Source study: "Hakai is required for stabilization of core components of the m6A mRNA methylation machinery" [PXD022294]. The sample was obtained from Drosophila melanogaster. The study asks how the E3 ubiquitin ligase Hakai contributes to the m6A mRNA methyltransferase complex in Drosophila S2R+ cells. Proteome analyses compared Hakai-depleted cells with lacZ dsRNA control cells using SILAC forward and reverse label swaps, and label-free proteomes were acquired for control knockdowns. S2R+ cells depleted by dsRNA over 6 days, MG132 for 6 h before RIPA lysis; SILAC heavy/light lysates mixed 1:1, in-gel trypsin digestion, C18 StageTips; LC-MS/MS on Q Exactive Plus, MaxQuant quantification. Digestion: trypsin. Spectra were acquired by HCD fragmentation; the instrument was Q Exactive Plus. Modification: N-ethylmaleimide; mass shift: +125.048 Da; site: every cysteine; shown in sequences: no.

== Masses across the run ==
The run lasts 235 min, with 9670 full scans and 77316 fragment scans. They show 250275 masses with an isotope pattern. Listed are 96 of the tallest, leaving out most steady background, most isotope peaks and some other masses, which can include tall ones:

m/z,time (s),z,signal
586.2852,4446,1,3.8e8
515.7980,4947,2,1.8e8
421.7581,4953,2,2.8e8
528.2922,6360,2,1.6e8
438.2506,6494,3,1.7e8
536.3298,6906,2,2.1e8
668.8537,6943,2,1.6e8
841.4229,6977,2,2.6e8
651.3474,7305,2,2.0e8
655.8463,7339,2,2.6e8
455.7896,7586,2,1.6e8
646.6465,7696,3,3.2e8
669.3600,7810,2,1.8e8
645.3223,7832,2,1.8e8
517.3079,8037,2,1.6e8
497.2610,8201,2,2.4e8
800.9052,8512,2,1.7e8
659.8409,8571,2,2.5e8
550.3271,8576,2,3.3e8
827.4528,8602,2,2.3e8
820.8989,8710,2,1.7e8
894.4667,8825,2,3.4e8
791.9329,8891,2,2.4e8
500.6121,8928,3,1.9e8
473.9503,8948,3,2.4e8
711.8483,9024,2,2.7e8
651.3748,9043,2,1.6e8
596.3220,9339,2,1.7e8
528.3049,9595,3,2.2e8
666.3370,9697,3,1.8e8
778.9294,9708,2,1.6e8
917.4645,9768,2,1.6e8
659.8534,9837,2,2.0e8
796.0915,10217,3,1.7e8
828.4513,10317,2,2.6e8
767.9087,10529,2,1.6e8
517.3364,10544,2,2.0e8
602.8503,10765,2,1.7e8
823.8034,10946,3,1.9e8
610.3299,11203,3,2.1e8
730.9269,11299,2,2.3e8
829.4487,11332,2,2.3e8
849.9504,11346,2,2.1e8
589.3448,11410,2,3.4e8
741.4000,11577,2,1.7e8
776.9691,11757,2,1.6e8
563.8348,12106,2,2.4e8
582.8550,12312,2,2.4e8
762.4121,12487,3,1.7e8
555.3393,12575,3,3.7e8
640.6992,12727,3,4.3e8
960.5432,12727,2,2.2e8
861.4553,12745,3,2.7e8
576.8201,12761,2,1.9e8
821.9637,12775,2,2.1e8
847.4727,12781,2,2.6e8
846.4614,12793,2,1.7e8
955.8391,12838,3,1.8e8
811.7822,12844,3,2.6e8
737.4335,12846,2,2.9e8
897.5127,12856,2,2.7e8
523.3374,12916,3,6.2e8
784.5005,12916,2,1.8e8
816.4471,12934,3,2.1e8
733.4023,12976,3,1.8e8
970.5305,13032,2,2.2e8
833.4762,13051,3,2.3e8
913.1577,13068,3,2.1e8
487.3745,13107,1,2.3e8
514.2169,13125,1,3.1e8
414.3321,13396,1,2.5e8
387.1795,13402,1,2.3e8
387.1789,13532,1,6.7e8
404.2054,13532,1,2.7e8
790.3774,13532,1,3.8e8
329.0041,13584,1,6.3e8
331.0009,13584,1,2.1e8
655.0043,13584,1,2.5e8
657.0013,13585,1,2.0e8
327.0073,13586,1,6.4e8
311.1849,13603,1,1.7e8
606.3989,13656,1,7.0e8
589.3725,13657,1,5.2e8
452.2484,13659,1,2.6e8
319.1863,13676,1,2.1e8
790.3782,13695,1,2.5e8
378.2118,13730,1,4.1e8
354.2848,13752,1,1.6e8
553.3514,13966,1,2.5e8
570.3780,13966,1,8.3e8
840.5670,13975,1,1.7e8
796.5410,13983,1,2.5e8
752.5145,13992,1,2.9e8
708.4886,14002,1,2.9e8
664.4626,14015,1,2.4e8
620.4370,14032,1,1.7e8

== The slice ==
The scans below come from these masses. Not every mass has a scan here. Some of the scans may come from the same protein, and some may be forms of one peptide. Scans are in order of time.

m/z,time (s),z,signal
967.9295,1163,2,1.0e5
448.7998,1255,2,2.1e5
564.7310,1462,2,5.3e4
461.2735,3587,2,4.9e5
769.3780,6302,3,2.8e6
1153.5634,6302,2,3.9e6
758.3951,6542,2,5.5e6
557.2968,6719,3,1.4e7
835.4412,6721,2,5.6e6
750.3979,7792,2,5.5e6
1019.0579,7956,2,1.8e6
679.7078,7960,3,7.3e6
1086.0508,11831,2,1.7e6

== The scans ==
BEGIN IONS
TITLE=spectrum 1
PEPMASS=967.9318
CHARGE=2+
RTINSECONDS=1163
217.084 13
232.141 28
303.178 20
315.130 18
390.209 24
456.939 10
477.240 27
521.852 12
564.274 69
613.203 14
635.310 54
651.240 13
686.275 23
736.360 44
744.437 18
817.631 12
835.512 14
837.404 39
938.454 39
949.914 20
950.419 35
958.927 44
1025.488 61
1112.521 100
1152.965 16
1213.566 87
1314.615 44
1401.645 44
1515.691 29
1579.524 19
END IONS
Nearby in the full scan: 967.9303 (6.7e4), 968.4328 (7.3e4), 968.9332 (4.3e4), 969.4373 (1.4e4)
Assignment: TGSSSNSTTSSTTTASSSAGR 99%
Fragment ions:
1112.521 y12
1213.566 y13
564.274 y6
1025.488 y11
635.310 y7
1401.645 y15
736.360 y8
958.927 parent-H2O++
1314.615 y14
837.404 y9
938.454 y10
1515.691 y16
232.141 y2
477.240 y5
390.209 y4
303.178 y3
315.130 b4-H2O

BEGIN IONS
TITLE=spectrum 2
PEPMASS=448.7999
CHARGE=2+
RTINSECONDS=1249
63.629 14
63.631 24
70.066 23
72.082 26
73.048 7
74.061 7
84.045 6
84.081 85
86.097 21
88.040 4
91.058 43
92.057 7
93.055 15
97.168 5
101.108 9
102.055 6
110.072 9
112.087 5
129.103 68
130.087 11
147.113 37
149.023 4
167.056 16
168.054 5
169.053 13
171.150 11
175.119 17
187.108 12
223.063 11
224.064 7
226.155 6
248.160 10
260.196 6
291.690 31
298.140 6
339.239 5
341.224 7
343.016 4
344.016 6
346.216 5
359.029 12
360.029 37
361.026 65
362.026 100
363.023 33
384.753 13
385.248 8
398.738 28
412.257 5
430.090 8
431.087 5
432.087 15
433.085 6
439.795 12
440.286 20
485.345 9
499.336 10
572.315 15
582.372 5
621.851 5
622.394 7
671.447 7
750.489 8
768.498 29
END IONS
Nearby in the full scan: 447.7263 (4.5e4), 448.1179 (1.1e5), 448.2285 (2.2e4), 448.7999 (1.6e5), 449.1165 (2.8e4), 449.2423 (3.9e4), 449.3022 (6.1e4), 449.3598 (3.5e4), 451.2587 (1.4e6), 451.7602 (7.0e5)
Assignment: KPSVPLKK 60%
Fragment ions:
84.081 imm(K-NH3)
129.103 y1-H2O
147.113 y1
768.498 y7
72.082 imm(V)
70.066 imm(P)
86.097 imm(L/I)
440.286 parent-NH3++
384.753 y7++
439.795 parent-H2O++
130.087 y1-NH3
485.345 y4
101.108 a1
750.489 b7
622.394 b6
671.447 y6
226.155 b2
339.239 int(PLK)
412.257 b4

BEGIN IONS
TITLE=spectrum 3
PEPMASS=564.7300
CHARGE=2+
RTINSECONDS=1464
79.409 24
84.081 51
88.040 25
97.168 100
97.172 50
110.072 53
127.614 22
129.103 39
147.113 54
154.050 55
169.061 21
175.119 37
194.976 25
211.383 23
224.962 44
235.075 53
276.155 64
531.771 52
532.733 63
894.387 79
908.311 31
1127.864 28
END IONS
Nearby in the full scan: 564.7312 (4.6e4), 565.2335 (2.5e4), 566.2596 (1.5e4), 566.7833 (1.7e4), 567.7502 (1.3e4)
Assignment: SM[Oxidation]ENM[Oxidation]LDEK 90%
Fragment ions:
894.387 y7
276.155 y2
532.733 parent-CH4SO++
147.113 y1
235.075 b2
84.081 imm(K-NH3)
129.103 y1-H2O
88.040 imm(D)

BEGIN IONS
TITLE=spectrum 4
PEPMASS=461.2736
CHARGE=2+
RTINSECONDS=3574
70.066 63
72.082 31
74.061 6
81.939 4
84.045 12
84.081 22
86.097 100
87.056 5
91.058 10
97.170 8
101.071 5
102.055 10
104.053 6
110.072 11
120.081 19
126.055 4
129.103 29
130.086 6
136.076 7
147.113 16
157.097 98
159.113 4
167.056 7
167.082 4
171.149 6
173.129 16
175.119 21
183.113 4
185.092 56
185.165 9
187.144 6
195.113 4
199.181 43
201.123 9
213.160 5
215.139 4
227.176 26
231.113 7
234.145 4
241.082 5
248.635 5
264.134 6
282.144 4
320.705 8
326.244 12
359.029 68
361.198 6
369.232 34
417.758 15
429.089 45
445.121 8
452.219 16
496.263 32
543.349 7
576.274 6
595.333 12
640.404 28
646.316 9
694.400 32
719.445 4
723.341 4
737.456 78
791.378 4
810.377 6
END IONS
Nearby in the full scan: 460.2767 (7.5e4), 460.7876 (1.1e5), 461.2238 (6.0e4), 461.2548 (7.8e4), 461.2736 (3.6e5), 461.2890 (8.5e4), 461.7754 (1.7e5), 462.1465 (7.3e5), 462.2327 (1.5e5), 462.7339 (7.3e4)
Assignment: SPPPPVLSK 99%
Fragment ions:
86.097 imm(L/I)
157.097 a2
737.456 y7
70.066 imm(P)
185.092 b2
369.232 y7++
72.082 imm(V)
129.103 y1-H2O
640.404 y6
84.081 imm(K-NH3)
147.113 y1
173.129 int(LS-CO)
417.758 y8++
185.165 int(VL-CO)
201.123 int(LS)
320.705 y6++
543.349 y5
130.086 y1-NH3
264.134 b3-H2O
213.160 int(VL)
282.144 b3
195.113 int(PP)
183.113 int(LS-H2O)
215.139 y4-NH3++
719.445 y7-H2O
234.145 y2
167.082 b2-H2O

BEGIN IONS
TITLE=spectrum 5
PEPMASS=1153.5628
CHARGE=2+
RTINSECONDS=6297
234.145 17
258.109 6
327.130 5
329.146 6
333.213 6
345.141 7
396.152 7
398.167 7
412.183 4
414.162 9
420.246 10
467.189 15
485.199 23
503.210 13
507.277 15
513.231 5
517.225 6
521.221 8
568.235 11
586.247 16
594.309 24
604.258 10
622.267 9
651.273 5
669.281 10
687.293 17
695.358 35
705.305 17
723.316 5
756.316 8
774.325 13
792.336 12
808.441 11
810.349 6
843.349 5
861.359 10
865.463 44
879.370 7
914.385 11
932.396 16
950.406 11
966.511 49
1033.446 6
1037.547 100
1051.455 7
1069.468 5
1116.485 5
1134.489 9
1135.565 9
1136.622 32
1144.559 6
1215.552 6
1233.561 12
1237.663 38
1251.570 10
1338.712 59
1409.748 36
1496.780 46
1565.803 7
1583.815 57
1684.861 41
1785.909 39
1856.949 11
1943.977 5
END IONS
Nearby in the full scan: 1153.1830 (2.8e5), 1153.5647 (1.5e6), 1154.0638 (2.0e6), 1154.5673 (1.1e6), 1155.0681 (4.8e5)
Assignment: SSTSSATTSSATTVATGLTSSSVSK 99%
Fragment ions:
1037.547 y11
1338.712 y14
1583.815 y17
966.511 y10
1496.780 y16
865.463 y9
1684.861 y18
1785.909 y19
1237.663 y13
1409.748 y15
695.358 y7
1136.622 y12
594.309 y6
234.145 y2
705.305 b8-H2O
507.277 y5
503.210 b6-H2O
792.336 b9-H2O
808.441 y8
950.406 b11-H2O
1856.949 y20
1251.570 b14-H2O
420.246 y4
604.258 b7-H2O
622.267 b7
521.221 b6
345.141 b4-H2O
1051.455 b12-H2O
1565.803 y17-H2O
879.370 b10-H2O
258.109 b3-H2O
1144.559 parent-H2O++
333.213 y3
810.349 b9
723.316 b8
1943.977 y21
1069.468 b12

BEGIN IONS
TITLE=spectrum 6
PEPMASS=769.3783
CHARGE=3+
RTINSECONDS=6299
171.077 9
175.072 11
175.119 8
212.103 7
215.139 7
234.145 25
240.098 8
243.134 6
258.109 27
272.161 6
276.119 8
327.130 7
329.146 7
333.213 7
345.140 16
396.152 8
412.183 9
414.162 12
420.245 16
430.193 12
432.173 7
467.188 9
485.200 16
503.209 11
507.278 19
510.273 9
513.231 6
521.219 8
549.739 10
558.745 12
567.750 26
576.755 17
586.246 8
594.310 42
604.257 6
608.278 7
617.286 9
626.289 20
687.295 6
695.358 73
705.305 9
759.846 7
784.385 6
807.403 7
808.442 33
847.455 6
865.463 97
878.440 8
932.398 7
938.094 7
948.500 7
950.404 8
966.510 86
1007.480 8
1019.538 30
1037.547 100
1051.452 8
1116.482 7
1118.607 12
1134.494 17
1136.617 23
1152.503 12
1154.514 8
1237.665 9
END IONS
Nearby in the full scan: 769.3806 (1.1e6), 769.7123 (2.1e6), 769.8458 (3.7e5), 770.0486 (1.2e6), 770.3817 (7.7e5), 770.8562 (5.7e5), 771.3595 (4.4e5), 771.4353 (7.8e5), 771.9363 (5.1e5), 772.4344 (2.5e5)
The same neutral mass as scan 5, in a different charge state and at about the same time. The peaks in common include scan 5's y6, y7, y8, y9, y10, y11, y12 and y13.
Assignment: SSTSSATTSSATTVATGLTSSSVSK 99%
Fragment ions:
1037.547 y11
865.463 y9
966.510 y10
695.358 y7
594.310 y6
808.442 y8
1019.538 y11-H2O
258.109 b3-H2O
234.145 y2
1136.617 y12
507.278 y5
420.245 y4
345.140 b4-H2O
1152.503 b13-H2O
1118.607 y12-H2O
175.072 b2
503.209 b6-H2O
1237.665 y13
510.273 y11-H2O++
705.305 b8-H2O
521.219 b6
950.404 b11-H2O
276.119 b3
1051.452 b12-H2O
948.500 y10-H2O
432.173 b5-H2O
215.139 int(LT)
333.213 y3
272.161 int(TVA)
604.257 b7-H2O
847.455 y9-H2O

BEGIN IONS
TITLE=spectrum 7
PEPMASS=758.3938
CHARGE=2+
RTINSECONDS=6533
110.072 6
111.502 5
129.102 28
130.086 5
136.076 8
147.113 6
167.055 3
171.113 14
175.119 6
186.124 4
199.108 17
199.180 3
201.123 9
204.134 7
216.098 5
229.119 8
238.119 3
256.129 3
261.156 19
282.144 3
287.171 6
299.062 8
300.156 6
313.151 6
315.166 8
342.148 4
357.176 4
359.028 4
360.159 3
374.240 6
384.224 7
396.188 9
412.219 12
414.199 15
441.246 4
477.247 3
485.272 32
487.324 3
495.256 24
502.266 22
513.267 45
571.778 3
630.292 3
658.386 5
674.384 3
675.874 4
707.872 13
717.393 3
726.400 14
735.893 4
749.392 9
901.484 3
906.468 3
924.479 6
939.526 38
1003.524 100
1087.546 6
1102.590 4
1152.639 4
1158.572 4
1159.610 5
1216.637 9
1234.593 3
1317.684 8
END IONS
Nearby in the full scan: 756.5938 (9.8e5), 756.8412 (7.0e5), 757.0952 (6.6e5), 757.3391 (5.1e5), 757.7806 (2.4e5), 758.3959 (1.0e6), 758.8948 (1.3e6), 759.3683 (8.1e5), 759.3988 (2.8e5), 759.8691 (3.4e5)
Assignment: TPTGGVPM[Oxidation]TGNLLGGK 99%
Fragment ions:
1003.524 y10
513.267 b6
939.526 y10-CH4SO
485.272 a6
129.102 y1-H2O
495.256 b6-H2O
502.266 y10++
261.156 y3
199.108 b2
414.199 b5
171.113 a2
726.400 parent-CH4SO++
707.872 y15++
412.219 int(PTGGV)
396.188 b5-H2O
1216.637 y13
749.392 parent-H2O++
1317.684 y14
315.166 int(TGGV)
204.134 y2
374.240 y4
147.113 y1
300.156 b3
313.151 int(PTGG)
216.098 int(TGG)
1159.610 y12
658.386 y7
130.086 y1-NH3
675.874 y15-CH4SO++
1102.590 y11
357.176 b4
186.124 y2-H2O
1152.639 y13-CH4SO
906.468 y9
630.292 int(PM[Oxidation]TGNL)
256.129 int(PTG)
238.119 int(PTG-H2O)
487.324 y5
282.144 b3-H2O

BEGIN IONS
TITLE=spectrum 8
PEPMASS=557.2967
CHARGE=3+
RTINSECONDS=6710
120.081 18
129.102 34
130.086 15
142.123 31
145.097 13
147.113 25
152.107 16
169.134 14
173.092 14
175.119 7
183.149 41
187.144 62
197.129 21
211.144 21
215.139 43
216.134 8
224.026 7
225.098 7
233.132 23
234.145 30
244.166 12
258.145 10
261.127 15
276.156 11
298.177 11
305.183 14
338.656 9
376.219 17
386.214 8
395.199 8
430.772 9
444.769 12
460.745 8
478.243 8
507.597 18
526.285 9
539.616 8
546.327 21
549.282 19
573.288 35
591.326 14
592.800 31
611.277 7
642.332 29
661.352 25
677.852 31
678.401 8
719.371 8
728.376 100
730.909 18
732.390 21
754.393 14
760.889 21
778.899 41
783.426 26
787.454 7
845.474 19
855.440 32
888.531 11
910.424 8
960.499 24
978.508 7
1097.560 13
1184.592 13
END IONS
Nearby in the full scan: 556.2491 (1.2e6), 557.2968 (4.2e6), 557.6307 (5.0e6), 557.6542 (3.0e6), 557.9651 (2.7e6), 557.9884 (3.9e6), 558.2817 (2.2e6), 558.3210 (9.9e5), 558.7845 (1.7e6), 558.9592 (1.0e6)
Assignment: LTTAVSHDLADGLAASK 99%
Fragment ions:
728.376 y15++
187.144 a2
215.139 b2
778.899 y16++
129.102 y1-H2O
592.800 y12++
677.852 y14++
234.145 y2
642.332 y13++
147.113 y1
661.352 y7
960.499 y10
197.129 b2-H2O
546.327 y6
732.390 y8
549.282 y11++
845.474 y9
376.219 y4
130.086 y1-NH3
305.183 y3
173.092 int(TA)
145.097 int(TA-CO)
1184.592 y12
1097.560 y11
298.177 b3-H2O
258.145 int(AVS)
460.745 b9-H2O++
216.134 y2-H2O
719.371 y15-H2O++
225.098 int(SH)

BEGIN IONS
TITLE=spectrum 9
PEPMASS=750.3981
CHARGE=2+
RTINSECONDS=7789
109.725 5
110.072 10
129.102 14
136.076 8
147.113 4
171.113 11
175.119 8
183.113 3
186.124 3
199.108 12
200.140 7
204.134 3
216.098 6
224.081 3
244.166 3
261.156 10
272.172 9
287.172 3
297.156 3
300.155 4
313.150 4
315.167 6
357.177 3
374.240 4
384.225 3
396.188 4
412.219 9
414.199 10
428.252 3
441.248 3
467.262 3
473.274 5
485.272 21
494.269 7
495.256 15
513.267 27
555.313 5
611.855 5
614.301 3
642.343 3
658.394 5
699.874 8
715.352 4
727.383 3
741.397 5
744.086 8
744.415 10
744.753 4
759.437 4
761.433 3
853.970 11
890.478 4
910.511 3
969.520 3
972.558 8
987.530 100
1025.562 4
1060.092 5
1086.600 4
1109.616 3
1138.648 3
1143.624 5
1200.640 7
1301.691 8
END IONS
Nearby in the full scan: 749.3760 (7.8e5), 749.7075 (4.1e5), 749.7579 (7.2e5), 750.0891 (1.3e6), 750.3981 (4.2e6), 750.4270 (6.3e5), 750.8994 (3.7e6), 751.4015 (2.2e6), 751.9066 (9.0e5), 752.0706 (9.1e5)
Relative to scan 7, the neutral mass is about 15.99 Da lighter. The peaks in common include that scan's b4, b5, b6, y1, y2, y3, y4 and y7. Shifted by that mass, divided by the ion's charge: scan 7's y9 to 890.478, y10 to 987.530, y10++ to 494.269, y11 to 1086.600, y12 to 1143.624.
Assignment: TPTGGVPMTGNLLGGK 99%
Fragment ions:
987.530 y10
513.267 b6
485.272 a6
495.256 b6-H2O
129.102 y1-H2O
199.108 b2
171.113 a2
414.199 b5
261.156 y3
412.219 int(PTGGV)
1301.691 y14
699.874 y15++
1200.640 y13
494.269 y10++
216.098 int(TGG)
315.167 int(TGGV)
658.394 y7
1143.624 y12
741.397 parent-H2O++
759.437 y8
313.150 int(PTGG)
396.188 b5-H2O
374.240 y4
147.113 y1
300.155 b3
1086.600 y11
890.478 y9
357.177 b4
204.134 y2
642.343 y14-H2O++
186.124 y2-H2O
969.520 y10-H2O
614.301 int(PMTGNL)

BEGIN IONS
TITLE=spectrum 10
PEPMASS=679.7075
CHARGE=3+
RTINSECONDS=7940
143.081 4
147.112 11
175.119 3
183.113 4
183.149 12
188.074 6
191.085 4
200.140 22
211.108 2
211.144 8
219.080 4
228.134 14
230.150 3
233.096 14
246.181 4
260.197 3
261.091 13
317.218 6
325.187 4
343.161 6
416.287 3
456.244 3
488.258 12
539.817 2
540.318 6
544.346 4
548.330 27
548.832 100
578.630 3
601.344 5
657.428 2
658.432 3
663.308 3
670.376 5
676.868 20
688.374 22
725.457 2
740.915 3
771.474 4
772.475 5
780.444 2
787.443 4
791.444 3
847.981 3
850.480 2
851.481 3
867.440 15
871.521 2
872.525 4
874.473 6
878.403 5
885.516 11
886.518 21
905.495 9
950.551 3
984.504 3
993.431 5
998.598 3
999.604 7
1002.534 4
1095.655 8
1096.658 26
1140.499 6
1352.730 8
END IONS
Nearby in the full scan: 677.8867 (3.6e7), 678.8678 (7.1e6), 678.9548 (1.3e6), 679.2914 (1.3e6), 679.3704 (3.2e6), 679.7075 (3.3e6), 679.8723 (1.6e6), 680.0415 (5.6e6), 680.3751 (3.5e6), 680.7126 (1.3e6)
Assignment: NLDLTKPPGVGASVSIGQQR 99%
Fragment ions:
688.374 y6
200.140 a2
676.868 y14++
228.134 b2
488.258 y4
905.495 y18++
1352.730 y14
874.473 y8
343.161 b3
601.344 y5
787.443 y7
1002.534 y10
175.119 y1
791.444 y16++
847.981 y17++
456.244 b4
740.915 y15++
211.108 b2-NH3
Probably mixed in: MEPLNNLQVAVK, charge 2, m/z 678.37; its peaks: y1 147.112, y2 246.181, b2 261.091, y3 317.218, y4 416.287, y5 544.346, y6 657.428, y7 771.474, y8 885.516, y9 998.598, y10 1095.655

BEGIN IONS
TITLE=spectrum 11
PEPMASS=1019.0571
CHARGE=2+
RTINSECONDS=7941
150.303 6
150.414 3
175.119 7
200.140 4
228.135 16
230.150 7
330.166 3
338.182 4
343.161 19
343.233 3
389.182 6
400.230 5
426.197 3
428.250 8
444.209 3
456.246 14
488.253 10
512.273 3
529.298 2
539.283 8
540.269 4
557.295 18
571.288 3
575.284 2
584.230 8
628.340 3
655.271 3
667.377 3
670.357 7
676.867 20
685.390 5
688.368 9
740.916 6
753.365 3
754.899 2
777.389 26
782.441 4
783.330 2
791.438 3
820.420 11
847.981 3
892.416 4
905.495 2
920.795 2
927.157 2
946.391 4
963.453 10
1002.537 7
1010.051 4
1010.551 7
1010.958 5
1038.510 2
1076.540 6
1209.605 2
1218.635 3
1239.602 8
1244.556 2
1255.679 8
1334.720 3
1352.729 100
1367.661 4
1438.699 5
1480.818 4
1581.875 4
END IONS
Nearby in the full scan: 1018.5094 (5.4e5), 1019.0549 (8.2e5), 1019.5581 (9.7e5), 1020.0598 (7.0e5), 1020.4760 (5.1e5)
The same neutral mass as scan 10, at another charge and at about the same time. The peaks in common include that scan's y6, y10, y14, y14++, y15++, y16++, y17++ and y18++.
Assignment: NLDLTKPPGVGASVSIGQQR 99%
Fragment ions:
1352.729 y14
676.867 y14++
343.161 b3
557.295 b5
228.135 b2
456.246 b4
488.253 y4
688.368 y6
1255.679 y13
539.283 b5-H2O
428.250 a4
175.119 y1
1010.551 parent-NH3++
670.357 y6-H2O
230.150 int(TK)
1002.537 y10
740.916 y15++
685.390 b6
1010.051 parent-H2O++
1480.818 y15
200.140 a2
540.269 b5-NH3
1581.875 y16
782.441 b7
330.166 int(DLT)
791.438 y16++
847.981 y17++
667.377 b6-H2O
1334.720 y14-H2O
628.340 y13++
343.233 int(LTK)
529.298 a5
905.495 y18++
Probably mixed in: QSAENAAQYIADPQFTER, charge 2, m/z 1019.98; its peaks: y6 777.389, y7 892.416, y8 963.453, y9 1076.540, y10 1239.602, y11 1367.661, y12 1438.699

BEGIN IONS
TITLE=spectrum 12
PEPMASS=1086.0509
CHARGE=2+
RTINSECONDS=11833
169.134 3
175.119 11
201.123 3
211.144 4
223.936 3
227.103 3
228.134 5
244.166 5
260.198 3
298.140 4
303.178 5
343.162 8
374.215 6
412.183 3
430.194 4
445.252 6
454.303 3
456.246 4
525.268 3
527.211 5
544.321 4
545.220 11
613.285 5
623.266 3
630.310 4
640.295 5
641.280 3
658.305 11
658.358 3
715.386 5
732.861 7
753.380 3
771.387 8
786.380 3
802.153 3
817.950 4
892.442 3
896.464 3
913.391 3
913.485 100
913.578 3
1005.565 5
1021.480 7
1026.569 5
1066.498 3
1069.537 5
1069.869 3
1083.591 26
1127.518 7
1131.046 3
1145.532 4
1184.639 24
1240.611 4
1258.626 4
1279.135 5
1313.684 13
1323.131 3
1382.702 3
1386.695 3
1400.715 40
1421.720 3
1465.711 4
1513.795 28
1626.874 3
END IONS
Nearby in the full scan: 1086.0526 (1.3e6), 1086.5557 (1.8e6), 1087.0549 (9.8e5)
Assignment: DSLNDILSETGLPTGNVAAQR 99%
Fragment ions:
913.485 y9
1400.715 y14
1513.795 y15
1083.591 y11
1184.639 y12
1313.684 y13
175.119 y1
545.220 b5
658.305 b6
343.162 int(LND)
771.387 b7
1127.518 b11-H2O
445.252 y4
374.215 y3
228.134 int(LN)
303.178 y2
640.295 b6-H2O
715.386 y7
527.211 b5-H2O
1026.569 y10
430.194 b4
1145.532 b11
1240.611 b12-H2O
630.310 a6
1258.626 b12
544.321 y5
211.144 int(LP)
456.246 int(LNDI)
298.140 b3-H2O
1626.874 y16
1382.702 y14-H2O
641.280 b6-NH3
896.464 y9-NH3
753.380 b7-H2O
201.123 int(SL)
658.358 y6
412.183 b4-H2O

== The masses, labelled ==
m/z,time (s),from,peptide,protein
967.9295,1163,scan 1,TGSSSNSTTSSTTTASSSAGR,cindr
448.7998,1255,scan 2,KPSVPLKK (uncertain),"cindr, if the peptide is right"
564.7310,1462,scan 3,SM[Oxidation]ENM[Oxidation]LDEK,cindr
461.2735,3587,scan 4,SPPPPVLSK,cindr
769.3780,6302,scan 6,SSTSSATTSSATTVATGLTSSSVSK,cindr
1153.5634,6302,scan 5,SSTSSATTSSATTVATGLTSSSVSK,cindr
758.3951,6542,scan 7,TPTGGVPM[Oxidation]TGNLLGGK,cindr
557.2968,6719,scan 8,LTTAVSHDLADGLAASK,cindr
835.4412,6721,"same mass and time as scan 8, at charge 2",LTTAVSHDLADGLAASK,cindr
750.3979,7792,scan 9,TPTGGVPMTGNLLGGK,cindr
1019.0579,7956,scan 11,NLDLTKPPGVGASVSIGQQR,cindr
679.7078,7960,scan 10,NLDLTKPPGVGASVSIGQQR,cindr
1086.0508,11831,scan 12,DSLNDILSETGLPTGNVAAQR,cindr

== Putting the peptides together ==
- Scans 1, 3, 4, 5, 6, 7, 8, 9, 10, 11 and 12: 8 peptides of SD08724p (cindr, Q7YU85). These scans cover residues 381-401, 409-429, 436-489, 492-500, 509-524 and 532-548 of its 880 residues. Scan 2 may belong here too.